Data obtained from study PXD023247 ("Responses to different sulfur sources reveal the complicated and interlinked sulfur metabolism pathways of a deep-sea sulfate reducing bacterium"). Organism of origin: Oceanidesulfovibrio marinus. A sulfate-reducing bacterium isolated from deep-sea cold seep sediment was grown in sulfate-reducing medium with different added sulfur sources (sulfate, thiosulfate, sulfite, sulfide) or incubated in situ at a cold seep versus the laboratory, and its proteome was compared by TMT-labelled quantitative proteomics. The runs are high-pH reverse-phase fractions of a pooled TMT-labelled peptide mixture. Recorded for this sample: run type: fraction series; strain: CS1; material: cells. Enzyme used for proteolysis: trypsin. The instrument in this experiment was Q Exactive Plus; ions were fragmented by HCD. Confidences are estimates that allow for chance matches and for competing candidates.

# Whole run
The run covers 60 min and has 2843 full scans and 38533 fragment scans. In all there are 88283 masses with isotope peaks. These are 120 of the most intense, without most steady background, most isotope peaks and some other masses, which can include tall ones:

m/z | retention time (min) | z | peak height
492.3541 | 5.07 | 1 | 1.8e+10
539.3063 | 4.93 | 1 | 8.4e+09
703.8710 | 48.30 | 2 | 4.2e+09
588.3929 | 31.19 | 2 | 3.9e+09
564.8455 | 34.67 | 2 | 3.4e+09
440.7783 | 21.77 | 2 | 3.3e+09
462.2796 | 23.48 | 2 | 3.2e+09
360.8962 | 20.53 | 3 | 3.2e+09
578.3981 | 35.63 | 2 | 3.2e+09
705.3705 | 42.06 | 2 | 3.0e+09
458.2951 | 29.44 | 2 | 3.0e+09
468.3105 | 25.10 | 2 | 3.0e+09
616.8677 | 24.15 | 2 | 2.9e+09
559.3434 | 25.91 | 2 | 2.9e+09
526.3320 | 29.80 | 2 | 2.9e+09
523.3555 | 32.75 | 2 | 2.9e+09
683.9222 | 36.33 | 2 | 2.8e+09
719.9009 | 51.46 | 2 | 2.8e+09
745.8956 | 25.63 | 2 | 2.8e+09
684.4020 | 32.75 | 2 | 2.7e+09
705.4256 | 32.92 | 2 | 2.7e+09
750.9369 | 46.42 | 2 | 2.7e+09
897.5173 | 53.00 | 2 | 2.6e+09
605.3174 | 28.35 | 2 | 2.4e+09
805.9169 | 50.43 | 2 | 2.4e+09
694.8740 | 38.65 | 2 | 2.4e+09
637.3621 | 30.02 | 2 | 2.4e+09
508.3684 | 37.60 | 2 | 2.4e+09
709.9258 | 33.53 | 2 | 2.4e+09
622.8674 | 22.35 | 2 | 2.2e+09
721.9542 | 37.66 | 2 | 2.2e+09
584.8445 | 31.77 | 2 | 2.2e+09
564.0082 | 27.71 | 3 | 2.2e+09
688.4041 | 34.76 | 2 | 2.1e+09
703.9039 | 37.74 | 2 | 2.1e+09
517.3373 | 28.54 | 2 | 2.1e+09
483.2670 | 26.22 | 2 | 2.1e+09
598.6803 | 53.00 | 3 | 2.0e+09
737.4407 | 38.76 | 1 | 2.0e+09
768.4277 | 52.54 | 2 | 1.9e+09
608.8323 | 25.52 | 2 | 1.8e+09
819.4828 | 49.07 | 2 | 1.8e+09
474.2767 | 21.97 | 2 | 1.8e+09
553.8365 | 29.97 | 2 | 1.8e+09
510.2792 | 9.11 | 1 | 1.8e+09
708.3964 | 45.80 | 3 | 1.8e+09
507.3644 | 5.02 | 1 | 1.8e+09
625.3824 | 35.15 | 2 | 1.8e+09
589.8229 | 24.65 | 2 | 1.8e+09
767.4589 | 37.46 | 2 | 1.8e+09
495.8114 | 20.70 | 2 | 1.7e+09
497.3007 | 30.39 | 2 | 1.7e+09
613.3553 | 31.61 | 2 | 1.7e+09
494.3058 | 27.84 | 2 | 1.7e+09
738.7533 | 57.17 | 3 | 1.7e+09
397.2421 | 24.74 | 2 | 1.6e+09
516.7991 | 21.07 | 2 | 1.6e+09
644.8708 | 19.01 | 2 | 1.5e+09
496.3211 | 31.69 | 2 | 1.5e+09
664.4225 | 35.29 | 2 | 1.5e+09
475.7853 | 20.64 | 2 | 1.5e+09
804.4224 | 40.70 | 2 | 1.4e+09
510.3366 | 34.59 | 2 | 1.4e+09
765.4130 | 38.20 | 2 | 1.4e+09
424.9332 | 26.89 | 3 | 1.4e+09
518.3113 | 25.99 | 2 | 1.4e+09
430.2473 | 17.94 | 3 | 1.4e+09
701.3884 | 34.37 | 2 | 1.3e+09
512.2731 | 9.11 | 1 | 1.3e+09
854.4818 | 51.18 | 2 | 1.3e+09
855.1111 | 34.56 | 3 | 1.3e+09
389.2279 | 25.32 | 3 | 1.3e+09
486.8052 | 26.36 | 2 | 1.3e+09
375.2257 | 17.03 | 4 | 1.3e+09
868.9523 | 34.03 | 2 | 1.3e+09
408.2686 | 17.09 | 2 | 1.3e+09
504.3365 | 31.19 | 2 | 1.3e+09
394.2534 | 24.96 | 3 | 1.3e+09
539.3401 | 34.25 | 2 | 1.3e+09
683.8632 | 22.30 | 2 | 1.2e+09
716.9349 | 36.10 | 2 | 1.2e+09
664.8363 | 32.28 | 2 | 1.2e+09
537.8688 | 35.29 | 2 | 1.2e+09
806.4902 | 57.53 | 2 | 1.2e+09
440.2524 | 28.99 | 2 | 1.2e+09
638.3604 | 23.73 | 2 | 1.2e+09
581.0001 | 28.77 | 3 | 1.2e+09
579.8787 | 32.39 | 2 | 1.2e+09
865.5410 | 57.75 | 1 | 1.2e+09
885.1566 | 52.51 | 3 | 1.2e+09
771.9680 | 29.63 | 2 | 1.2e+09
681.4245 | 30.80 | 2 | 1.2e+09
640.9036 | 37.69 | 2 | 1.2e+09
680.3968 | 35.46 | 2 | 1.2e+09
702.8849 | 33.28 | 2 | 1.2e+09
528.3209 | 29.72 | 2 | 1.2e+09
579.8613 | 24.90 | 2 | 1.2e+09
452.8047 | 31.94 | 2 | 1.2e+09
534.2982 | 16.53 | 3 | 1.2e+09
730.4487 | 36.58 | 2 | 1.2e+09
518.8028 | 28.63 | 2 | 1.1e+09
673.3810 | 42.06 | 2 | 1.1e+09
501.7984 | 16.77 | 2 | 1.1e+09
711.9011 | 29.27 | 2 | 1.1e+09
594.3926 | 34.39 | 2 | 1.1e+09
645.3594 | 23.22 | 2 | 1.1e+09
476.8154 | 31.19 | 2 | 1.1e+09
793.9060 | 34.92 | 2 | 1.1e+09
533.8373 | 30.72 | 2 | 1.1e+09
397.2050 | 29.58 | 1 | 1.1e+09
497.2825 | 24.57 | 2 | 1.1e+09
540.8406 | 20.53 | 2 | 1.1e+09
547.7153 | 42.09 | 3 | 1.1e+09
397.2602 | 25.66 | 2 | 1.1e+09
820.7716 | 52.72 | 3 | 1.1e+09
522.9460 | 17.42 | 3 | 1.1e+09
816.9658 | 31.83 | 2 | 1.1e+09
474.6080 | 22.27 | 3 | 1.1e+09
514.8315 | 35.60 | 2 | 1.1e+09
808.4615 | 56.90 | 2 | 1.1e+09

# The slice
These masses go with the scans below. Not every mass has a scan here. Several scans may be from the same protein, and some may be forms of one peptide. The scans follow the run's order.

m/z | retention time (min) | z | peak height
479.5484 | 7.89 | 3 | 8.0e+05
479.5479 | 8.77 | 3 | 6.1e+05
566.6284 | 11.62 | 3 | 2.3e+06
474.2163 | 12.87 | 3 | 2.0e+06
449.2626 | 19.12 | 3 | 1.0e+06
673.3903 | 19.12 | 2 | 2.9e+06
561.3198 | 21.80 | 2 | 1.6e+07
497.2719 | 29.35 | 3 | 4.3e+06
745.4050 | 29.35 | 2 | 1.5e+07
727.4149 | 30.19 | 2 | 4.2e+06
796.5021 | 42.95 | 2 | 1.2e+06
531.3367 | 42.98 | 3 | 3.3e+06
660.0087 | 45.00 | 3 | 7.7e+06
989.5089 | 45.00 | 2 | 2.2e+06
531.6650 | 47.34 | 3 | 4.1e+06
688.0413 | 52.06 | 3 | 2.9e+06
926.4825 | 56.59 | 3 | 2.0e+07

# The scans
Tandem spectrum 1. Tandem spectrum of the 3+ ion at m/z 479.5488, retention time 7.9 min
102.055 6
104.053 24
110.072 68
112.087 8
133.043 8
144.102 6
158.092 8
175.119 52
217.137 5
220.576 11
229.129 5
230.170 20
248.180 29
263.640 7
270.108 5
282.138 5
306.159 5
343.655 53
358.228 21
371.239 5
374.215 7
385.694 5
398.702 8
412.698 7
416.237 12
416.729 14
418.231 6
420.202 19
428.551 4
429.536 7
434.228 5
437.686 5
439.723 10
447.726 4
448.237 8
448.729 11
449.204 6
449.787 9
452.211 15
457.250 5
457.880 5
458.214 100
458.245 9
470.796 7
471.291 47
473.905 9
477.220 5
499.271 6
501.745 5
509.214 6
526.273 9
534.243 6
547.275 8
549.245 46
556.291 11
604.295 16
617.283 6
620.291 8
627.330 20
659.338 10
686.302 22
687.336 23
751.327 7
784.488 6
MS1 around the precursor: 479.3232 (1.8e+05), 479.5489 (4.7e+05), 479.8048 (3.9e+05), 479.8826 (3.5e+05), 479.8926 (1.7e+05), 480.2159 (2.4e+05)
Identified fragments:
175.119	y1 +R
306.159	y2 +M
420.202	y3 +N
549.245	y4 +E
686.302	y5 +H
343.655	y5^2
418.231	b2 +(tmt)-GM
547.275	b3 +E
604.295	b4 +G
751.327	b5 +M(ox)
509.214	b7^2 +HE
158.092	y1-NH3
687.336	b5-CH4SO
458.214	precursor-CH4SO^3
102.055	immonium E
104.053	immonium M
110.072	immonium H
112.087	immonium R-NH3
230.170	tag ion
Match: (tmt)-GMEGM(ox)HENMR
Chance of being right: 85%
Other possibilities: (tmt)-GM(ox)EGMHENMR, 15%

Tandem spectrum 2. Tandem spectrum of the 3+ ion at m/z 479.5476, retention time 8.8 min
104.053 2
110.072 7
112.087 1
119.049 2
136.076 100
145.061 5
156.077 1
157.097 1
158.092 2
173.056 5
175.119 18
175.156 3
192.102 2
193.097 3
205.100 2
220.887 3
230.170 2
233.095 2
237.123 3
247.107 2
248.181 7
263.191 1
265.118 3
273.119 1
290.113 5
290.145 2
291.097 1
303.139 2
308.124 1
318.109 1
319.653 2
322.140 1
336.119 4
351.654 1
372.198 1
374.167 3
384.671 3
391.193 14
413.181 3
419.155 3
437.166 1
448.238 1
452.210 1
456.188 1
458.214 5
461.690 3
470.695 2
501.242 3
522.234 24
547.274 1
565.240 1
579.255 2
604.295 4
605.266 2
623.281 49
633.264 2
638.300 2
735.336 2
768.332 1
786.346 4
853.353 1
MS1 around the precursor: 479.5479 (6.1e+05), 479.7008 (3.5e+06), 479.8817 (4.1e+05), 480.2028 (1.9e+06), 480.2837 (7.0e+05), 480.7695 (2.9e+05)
The same precursor as scan 1. A modification may sit on another residue here, which would move the fragments between the two sites. The peaks in common include scan 1's b3, b4 and y1.
Identified fragments:
175.119	y1 +R
565.240	y4 +ENM(ox)
351.654	y5^2 +H
547.274	b3 +(tmt)-GME
604.295	b4 +G
735.336	b5 +M
158.092	y1-NH3
372.198	y3-CH4SO
501.242	y4-CH4SO
638.300	y5-CH4SO
319.653	y5-CH4SO^2
437.166	y7-NH3^2
458.214	precursor-CH4SO^3
104.053	immonium M
110.072	immonium H
112.087	immonium R-NH3
230.170	tag ion
Match: (tmt)-GMEGMHENM(ox)R
Chance of being right: 90%

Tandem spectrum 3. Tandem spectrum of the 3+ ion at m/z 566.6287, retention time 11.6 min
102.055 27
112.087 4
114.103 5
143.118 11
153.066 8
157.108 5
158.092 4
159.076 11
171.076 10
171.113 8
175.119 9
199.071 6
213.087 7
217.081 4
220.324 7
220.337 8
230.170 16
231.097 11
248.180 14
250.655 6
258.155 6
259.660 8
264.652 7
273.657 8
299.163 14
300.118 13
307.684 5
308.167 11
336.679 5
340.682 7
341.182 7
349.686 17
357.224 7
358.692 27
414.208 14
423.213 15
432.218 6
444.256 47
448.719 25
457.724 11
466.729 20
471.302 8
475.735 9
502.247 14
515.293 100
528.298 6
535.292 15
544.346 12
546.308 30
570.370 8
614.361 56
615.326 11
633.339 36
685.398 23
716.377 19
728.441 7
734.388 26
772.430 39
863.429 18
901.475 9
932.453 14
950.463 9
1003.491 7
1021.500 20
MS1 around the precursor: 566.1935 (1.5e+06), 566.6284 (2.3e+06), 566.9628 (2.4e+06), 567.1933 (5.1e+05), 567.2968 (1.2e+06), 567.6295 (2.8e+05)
Identified fragments: no assignments
Match: unassigned

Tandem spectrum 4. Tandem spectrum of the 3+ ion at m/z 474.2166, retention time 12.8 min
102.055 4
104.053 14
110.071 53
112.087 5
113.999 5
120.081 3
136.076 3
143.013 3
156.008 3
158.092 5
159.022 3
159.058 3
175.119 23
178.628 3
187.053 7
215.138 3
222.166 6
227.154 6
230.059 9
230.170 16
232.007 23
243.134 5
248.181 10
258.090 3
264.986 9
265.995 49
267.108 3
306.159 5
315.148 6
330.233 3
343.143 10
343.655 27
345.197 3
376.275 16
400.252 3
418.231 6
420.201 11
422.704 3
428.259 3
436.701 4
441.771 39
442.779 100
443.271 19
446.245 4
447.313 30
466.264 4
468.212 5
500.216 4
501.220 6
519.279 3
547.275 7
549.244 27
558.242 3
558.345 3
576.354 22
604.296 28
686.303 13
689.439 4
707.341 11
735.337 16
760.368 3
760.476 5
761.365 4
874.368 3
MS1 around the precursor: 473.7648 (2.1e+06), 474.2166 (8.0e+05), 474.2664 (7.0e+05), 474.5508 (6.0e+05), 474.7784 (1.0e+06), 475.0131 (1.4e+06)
Against scan 2, the neutral mass is about 15.99 Da lighter. The peaks in common include that scan's b3, b4, b5 and y1. Moved by the same mass, divided by the ion's charge: scan 2's y4 to 549.244, y5^2 to 343.655.
Identified fragments:
175.119	y1 +R
306.159	y2 +M
420.201	y3 +N
549.244	y4 +E
686.303	y5 +H
343.655	y5^2
874.368	y7 +GM
418.231	b2 +(tmt)-GM
547.275	b3 +E
604.296	b4 +G
735.337	b5 +M
436.701	b6^2 +H
501.220	b7^2 +E
558.242	b8^2 +N
158.092	y1-NH3
519.279	a3
707.341	a5
468.212	precursor-H2O^3
102.055	immonium E
104.053	immonium M
110.071	immonium H
112.087	immonium R-NH3
230.170	tag ion
Match: (tmt)-GMEGMHENMR
Chance of being right: 99%

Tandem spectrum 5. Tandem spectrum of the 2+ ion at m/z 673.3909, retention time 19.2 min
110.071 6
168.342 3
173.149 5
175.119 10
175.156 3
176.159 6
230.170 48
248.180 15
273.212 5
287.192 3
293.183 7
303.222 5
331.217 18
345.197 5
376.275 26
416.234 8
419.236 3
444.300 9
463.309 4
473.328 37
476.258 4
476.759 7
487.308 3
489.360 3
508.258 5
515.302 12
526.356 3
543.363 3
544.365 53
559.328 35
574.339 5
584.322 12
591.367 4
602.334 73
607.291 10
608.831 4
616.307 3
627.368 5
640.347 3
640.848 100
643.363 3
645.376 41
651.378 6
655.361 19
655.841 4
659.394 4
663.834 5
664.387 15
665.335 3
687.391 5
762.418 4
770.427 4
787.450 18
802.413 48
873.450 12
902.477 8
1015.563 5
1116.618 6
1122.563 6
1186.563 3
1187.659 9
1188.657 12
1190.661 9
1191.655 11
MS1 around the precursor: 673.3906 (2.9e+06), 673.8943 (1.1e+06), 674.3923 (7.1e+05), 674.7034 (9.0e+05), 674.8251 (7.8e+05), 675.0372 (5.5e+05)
Identified fragments:
376.275	y1 +K(tmt)
473.328	y2 +P
544.365	y3 +A
659.394	y4 +D
787.450	y5 +Q
902.477	y6 +D
1015.563	y7 +I
331.217	b1 +(tmt)-T
444.300	b2 +I
559.328	b3 +D
687.391	b4 +Q
802.413	b5 +D
873.450	b6 +A
526.356	y3-H2O
770.427	y5-NH3
303.222	a1
664.387	precursor-H2O^2
230.170	tag ion
Match: (tmt)-TIDQDAPK(tmt)
Chance of being right: 99%

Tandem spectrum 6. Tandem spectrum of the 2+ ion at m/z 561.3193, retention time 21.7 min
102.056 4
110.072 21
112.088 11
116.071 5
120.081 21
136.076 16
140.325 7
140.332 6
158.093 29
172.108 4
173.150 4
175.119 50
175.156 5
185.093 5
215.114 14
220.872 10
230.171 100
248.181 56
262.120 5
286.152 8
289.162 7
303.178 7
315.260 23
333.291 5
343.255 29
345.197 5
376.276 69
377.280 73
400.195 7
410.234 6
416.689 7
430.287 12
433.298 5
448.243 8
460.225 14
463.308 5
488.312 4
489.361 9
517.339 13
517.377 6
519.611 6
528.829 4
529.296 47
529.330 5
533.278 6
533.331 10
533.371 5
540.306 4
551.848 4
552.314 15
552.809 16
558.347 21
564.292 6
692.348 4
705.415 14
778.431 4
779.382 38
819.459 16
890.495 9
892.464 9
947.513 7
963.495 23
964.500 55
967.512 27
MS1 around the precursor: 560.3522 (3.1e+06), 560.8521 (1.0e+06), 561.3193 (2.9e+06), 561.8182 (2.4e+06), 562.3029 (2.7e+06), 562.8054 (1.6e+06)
Identified fragments:
175.119	y1 +R
303.178	y3 +AG
564.292	y5 +FN
692.348	y6 +Q
779.382	y7 +S
343.255	b1 +(tmt)-I
430.287	b2 +S
558.347	b3 +Q
705.415	b4 +F
819.459	b5 +N
890.495	b6 +A
947.513	b7 +G
158.093	y1-NH3
215.114	y2-NH3
286.152	y3-NH3
400.195	y4-NH3
315.260	a1
552.314	precursor-H2O^2
552.809	precursor-NH3^2
112.088	immonium R-NH3
120.081	immonium F
230.171	tag ion
Match: (tmt)-ISQFNAGR
Chance of being right: 99%

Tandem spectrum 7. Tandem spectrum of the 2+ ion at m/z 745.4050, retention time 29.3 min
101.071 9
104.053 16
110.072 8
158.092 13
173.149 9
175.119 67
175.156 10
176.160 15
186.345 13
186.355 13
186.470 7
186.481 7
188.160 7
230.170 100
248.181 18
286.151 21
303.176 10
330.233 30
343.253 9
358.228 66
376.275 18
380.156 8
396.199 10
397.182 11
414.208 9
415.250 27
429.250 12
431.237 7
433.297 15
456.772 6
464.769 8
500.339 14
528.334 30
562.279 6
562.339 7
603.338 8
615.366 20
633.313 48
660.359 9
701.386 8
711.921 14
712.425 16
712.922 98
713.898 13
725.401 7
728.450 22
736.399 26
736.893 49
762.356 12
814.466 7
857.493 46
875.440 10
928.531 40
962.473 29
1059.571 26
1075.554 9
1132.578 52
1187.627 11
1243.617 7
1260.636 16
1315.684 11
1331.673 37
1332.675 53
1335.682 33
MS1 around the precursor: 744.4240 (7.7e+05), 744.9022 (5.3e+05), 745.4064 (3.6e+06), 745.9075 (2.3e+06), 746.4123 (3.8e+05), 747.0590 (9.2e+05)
Identified fragments:
175.119	y1 +R
303.176	y2 +Q
431.237	y3 +Q
562.279	y4 +M
633.313	y5 +A
762.356	y6 +E
875.440	y7 +L
962.473	y8 +S
1075.554	y9 +L
1132.578	y10 +G
358.228	b1 +(tmt)-Q
415.250	b2 +G
528.334	b3 +L
615.366	b4 +S
728.450	b5 +L
857.493	b6 +E
928.531	b7 +A
1059.571	b8 +M
1187.627	b9 +Q
1315.684	b10 +Q
158.092	y1-NH3
286.151	y2-NH3
414.208	y3-NH3
330.233	a1
500.339	a3
736.399	precursor-H2O^2
736.893	precursor-NH3^2
101.071	immonium Q
104.053	immonium M
230.170	tag ion
Match: (tmt)-QGLSLEAMQQR
Chance of being right: 99%

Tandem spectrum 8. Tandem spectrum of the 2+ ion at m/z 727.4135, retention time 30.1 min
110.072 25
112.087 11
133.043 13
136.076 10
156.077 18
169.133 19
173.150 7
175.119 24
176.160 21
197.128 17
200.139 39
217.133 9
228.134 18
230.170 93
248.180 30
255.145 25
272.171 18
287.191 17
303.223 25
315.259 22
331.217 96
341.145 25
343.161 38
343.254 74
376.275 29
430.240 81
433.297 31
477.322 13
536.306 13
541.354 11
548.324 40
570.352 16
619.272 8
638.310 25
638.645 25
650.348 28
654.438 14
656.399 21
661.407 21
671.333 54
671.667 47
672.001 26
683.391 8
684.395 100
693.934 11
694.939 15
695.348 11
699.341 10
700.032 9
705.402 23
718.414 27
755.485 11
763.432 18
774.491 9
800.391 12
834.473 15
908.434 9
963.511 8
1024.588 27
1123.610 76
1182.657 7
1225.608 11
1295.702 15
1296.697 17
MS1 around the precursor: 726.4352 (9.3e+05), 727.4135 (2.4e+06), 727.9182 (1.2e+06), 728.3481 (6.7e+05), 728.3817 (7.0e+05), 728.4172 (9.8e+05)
Identified fragments:
175.119	y1 +R
272.171	y2 +P
430.240	y4 +SA
699.341	y7 +GPD
800.391	y8 +T
1123.610	y11 +PLL
331.217	b1 +(tmt)-T
541.354	b3 +PL
654.438	b4 +L
755.485	b5 +T
1024.588	b8 +GPD
1182.657	b10 +SA
255.145	y2-NH3
303.223	a1
718.414	precursor-H2O^2
112.087	immonium R-NH3
230.170	tag ion
Match: (tmt)-TPLLTGPDSAPR
Chance of being right: 99%

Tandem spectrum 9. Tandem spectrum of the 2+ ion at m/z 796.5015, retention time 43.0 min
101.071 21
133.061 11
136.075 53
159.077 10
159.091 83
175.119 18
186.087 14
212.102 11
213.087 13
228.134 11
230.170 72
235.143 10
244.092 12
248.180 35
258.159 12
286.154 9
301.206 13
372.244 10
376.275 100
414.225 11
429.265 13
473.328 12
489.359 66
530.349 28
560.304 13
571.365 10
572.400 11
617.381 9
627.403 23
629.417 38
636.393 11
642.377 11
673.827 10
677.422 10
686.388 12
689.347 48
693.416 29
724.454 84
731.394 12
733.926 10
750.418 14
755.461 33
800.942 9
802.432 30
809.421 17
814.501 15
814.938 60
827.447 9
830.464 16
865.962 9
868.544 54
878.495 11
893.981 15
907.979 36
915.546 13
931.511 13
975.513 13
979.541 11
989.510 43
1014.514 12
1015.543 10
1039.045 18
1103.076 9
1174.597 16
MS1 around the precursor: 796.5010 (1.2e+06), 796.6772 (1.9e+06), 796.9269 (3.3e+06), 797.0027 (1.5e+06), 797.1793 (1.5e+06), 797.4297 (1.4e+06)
Identified fragments:
376.275	y1 +K(tmt)
530.349	y3 +PG
627.403	y4 +P
724.454	y5 +P
642.377	b4
755.461	b5 +L
868.544	b6 +L
101.071	immonium Q
230.170	tag ion
Match: (tmt)-GIQNLLPPPGK(tmt)
Chance of being right: 99%
Probably mixed in: (tmt)-AAGMELPDK(tmt)QEWYVQTGQGM(ox)LK(tmt), charge 4, m/z 796.68; its peaks: b2 372.244, b3 429.265, y2 489.359, b4 560.304, y3 636.393, b5 689.347, y4 693.416, b6 802.432, y6 878.495, y7 979.541, b8 1014.514

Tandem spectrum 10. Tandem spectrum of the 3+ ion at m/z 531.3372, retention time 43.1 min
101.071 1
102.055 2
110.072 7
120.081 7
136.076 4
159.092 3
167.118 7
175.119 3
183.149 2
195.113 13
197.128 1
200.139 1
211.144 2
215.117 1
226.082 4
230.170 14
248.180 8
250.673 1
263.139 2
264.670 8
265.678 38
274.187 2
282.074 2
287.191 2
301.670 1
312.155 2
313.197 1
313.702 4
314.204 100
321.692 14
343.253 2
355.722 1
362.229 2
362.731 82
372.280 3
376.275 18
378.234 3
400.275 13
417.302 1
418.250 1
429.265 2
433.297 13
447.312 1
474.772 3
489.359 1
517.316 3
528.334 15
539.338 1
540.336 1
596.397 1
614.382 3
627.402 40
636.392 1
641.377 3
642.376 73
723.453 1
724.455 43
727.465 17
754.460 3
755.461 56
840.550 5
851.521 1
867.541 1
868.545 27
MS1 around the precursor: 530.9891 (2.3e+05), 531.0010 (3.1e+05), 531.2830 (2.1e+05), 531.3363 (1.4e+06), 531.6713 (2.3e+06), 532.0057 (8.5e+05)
Same neutral mass as scan 9, at another charge and at about the same time. Recurring here: that scan's b4, b5, b6, y1, y4 and y5.
Identified fragments:
376.275	y1 +K(tmt)
433.297	y2 +G
265.678	y3^2 +P
627.402	y4 +P
314.204	y4^2
724.455	y5 +P
362.731	y5^2
287.191	b1 +(tmt)-G
400.275	b2 +I
528.334	b3 +Q
642.376	b4 +N
755.461	b5 +L
868.545	b6 +L
851.521	b6-NH3
372.280	a2
614.382	a4
727.465	a5
840.550	a6
167.118	int. PP-CO
183.149	int. LP-CO
195.113	int. PP
211.144	int. LP
101.071	immonium Q
230.170	tag ion
Match: (tmt)-GIQNLLPPPGK(tmt)
Chance of being right: 99%

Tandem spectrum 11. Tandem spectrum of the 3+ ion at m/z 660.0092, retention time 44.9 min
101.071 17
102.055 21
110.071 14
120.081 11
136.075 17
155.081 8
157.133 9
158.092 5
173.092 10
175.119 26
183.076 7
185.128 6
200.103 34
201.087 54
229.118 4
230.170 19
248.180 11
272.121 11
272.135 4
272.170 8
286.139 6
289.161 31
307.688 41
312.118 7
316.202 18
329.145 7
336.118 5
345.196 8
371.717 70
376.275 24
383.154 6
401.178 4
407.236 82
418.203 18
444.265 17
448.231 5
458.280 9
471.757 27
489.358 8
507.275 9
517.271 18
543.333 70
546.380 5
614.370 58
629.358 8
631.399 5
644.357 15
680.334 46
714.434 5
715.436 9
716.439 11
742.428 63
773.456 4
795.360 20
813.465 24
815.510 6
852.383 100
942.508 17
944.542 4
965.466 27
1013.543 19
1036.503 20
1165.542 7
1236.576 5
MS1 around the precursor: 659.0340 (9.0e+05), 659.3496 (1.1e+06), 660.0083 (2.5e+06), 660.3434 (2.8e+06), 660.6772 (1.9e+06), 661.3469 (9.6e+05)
Identified fragments:
175.119	y1 +R
289.161	y2 +N
418.203	y3 +E
517.271	y4 +V
680.334	y5 +Y
795.360	y6 +D
852.383	y7 +G
965.466	y8 +L
1036.503	y9 +A
1165.542	y10 +E
1236.576	y11 +A
345.196	b1 +(tmt)-D
444.265	b2 +V
543.333	b3 +V
614.370	b4 +A
742.428	b5 +Q
813.465	b6 +A
942.508	b7 +E
1013.543	b8 +A
158.092	y1-NH3
272.135	y2-NH3
401.178	y3-NH3
714.434	a5
157.133	int. AL-CO
173.092	int. AE-CO
183.076	int. AE-H2O
185.128	int. AL
200.103	int. AQ
201.087	int. AE
229.118	int. VE
272.121	int. AEA
286.139	int. LGD
329.145	int. QAE
336.118	int. GDY
101.071	immonium Q
102.055	immonium E
136.075	immonium Y
230.170	tag ion
Match: (tmt)-DVVAQAEALGDYVENR
Chance of being right: 99%

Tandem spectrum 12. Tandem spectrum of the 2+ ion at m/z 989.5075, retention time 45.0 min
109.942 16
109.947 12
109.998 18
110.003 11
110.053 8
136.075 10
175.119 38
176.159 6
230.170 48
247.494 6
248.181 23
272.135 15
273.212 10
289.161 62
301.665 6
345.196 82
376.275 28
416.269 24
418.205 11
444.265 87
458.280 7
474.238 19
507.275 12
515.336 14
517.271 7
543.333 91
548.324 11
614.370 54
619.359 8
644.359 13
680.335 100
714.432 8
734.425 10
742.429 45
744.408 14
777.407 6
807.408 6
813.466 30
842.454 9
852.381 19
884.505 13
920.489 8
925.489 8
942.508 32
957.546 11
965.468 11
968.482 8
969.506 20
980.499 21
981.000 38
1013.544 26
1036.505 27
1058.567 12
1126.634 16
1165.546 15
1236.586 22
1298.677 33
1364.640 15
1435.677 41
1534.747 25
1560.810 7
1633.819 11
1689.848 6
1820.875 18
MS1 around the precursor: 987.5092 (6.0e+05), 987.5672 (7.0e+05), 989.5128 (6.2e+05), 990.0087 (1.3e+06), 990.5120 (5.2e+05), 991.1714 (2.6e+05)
The same neutral mass as scan 11, in a different charge state and at about the same time. Shared peaks include scan 11's y3, y4, y5, y7, y8, y9, y10 and y11.
Identified fragments:
175.119	y1 +R
289.161	y2 +N
418.205	y3 +E
517.271	y4 +V
680.335	y5 +Y
852.381	y7 +GD
965.468	y8 +L
1036.505	y9 +A
1165.546	y10 +E
1236.586	y11 +A
1364.640	y12 +Q
1435.677	y13 +A
1534.747	y14 +V
1633.819	y15 +V
345.196	b1 +(tmt)-D
444.265	b2 +V
543.333	b3 +V
614.370	b4 +A
742.429	b5 +Q
813.466	b6 +A
942.508	b7 +E
1013.544	b8 +A
1126.634	b9 +L
1298.677	b11 +GD
1560.810	b13 +YV
1689.848	b14 +E
272.135	y2-NH3
925.489	b7-NH3
416.269	a2
515.336	a3
714.432	a5
980.499	precursor-H2O^2
981.000	precursor-NH3^2
136.075	immonium Y
230.170	tag ion
Match: (tmt)-DVVAQAEALGDYVENR
Chance of being right: 99%

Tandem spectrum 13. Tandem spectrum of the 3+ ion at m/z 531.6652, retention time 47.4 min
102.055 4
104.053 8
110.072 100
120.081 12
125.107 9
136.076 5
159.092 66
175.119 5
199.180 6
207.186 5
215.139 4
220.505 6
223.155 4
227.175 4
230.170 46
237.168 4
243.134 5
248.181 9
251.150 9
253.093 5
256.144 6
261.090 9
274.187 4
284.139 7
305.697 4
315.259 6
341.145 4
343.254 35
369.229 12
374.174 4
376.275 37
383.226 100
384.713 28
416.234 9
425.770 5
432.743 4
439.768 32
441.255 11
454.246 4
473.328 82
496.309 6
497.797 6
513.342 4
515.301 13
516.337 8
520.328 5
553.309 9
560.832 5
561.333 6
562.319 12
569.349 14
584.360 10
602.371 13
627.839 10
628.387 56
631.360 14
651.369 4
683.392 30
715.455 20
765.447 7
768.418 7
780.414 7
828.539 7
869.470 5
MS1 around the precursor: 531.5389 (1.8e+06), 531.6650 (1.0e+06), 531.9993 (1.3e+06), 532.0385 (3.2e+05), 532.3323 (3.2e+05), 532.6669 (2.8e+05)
Identified fragments:
376.275	y1 +K(tmt)
473.328	y2 +P
237.168	y2^2
602.371	y3 +E
715.455	y4 +L
828.539	y5 +L
416.234	b2 +(tmt)-AD
515.301	b3 +V
628.387	b4 +L
765.447	b5 +H
383.226	b5^2
439.768	b6^2 +L
496.309	b7^2 +L
560.832	b8^2 +E
584.360	y3-H2O
199.180	int. LL-CO
215.139	int. LE-CO
223.155	int. LH-CO
227.175	int. LL
243.134	int. LE
251.150	int. LH
102.055	immonium E
110.072	immonium H
230.170	tag ion
561.333	b8^2 iso1
Match: (tmt)-ADVLHLLEPK(tmt)
Chance of being right: 99%

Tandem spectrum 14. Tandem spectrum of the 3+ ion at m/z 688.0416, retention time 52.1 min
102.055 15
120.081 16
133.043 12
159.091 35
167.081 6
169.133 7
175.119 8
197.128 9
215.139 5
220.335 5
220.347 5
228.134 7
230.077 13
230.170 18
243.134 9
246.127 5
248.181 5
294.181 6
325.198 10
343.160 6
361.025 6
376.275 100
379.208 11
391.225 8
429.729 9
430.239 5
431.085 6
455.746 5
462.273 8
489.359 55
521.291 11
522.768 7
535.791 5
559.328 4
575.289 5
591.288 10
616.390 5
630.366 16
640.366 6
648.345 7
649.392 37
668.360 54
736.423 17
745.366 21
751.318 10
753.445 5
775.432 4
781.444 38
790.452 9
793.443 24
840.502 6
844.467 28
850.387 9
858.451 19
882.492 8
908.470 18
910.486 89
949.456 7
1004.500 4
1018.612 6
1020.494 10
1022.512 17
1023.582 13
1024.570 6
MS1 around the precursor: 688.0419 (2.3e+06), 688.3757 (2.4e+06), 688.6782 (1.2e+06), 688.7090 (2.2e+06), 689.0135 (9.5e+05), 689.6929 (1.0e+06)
Identified fragments: no assignments
Match: no reliable match

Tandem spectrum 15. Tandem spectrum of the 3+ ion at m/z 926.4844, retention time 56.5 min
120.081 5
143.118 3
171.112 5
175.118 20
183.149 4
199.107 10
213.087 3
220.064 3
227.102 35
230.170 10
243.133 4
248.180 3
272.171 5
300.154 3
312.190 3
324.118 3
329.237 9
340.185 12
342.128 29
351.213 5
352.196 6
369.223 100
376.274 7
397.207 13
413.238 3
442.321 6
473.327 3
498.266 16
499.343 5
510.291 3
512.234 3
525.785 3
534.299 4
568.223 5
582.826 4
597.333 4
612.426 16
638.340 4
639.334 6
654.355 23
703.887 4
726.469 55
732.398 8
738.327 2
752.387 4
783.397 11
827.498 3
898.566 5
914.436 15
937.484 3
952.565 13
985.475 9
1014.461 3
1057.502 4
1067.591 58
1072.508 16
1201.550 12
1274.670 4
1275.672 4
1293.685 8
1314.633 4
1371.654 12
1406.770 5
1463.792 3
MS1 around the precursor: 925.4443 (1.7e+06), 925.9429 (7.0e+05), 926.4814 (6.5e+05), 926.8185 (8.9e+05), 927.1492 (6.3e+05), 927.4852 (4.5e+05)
Identified fragments:
175.118	y1 +R
272.171	y2 +P
369.223	y3 +P
498.266	y4 +E
597.333	y5 +V
654.355	y6 +G
783.397	y7 +E
914.436	y8 +M
985.475	y9 +A
1072.508	y10 +S
1201.550	y11 +E
1314.633	y12 +L
1371.654	y13 +G
329.237	b1 +(tmt)-V
442.321	b2 +L
499.343	b3 +G
612.426	b4 +L
726.469	b5 +N
952.565	b7 +PE
1067.591	b8 +D
1293.685	b10 +PE
1406.770	b11 +L
1463.792	b12 +G
351.213	y3-H2O
352.196	y3-NH3
1275.672	b10-H2O
143.118	int. LG-CO
171.112	int. LG
199.107	int. PE-CO
213.087	int. DP
227.102	int. PE
243.133	int. EL
300.154	int. ELG
324.118	int. PED-H2O
340.185	int. PEL
342.128	int. PED
397.207	int. PELG
413.238	int. ELGL
510.291	int. PELGL
568.223	int. PEDPE
639.334	int. PELGLE
230.170	tag ion
Match: (tmt)-VLGLNPEDPELGLESAMEGVEPPR
Chance of being right: 99%

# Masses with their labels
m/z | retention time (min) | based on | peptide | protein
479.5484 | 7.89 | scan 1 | (tmt)-GMEGM(ox)HENMR (site uncertain) | HAMP domain-containing protein (A0ABX6NL67)
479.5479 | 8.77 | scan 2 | (tmt)-GMEGMHENM(ox)R | HAMP domain-containing protein (A0ABX6NL67)
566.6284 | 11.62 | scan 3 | unknown | -
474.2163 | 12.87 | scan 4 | (tmt)-GMEGMHENMR | HAMP domain-containing protein (A0ABX6NL67)
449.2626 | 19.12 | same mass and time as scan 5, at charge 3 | (tmt)-TIDQDAPK(tmt) | DUF4115 domain-containing protein (A0ABX6NC64)
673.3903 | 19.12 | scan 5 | (tmt)-TIDQDAPK(tmt) | DUF4115 domain-containing protein (A0ABX6NC64)
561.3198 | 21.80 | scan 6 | (tmt)-ISQFNAGR | HAMP domain-containing protein (A0ABX6NL67)
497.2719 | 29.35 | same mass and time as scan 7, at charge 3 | (tmt)-QGLSLEAMQQR | DUF4115 domain-containing protein (A0ABX6NC64)
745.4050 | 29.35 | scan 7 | (tmt)-QGLSLEAMQQR | DUF4115 domain-containing protein (A0ABX6NC64)
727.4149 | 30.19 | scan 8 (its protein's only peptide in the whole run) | (tmt)-TPLLTGPDSAPR | FAD-binding FR-type domain-containing protein (A0A6P1ZMH2) (rests on one peptide)
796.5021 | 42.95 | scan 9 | (tmt)-GIQNLLPPPGK(tmt) | HAMP domain-containing protein (A0ABX6NL67)
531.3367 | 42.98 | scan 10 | (tmt)-GIQNLLPPPGK(tmt) | HAMP domain-containing protein (A0ABX6NL67)
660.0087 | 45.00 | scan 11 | (tmt)-DVVAQAEALGDYVENR | HAMP domain-containing protein (A0ABX6NL67)
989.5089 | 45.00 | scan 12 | (tmt)-DVVAQAEALGDYVENR | HAMP domain-containing protein (A0ABX6NL67)
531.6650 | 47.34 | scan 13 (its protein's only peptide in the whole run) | (tmt)-ADVLHLLEPK(tmt) | Twitching motility protein PilT (A0ABX6NIS5) (rests on one peptide)
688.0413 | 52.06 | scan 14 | unknown | -
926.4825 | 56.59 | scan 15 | (tmt)-VLGLNPEDPELGLESAMEGVEPPR | DUF4115 domain-containing protein (A0ABX6NC64)

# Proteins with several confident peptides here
- Scans 1, 2, 4, 6, 9, 10, 11 and 12: 4 peptides of HAMP domain-containing protein (E8L03_16160, A0ABX6NL67). These scans cover residues 82-89, 230-239, 244-254 and 413-428 of its 761 residues.
- Scans 5, 7 and 15: 3 peptides of DUF4115 domain-containing protein (E8L03_04280, A0ABX6NC64). These scans cover residues 17-27, 62-85 and 302-309 of its 365 residues.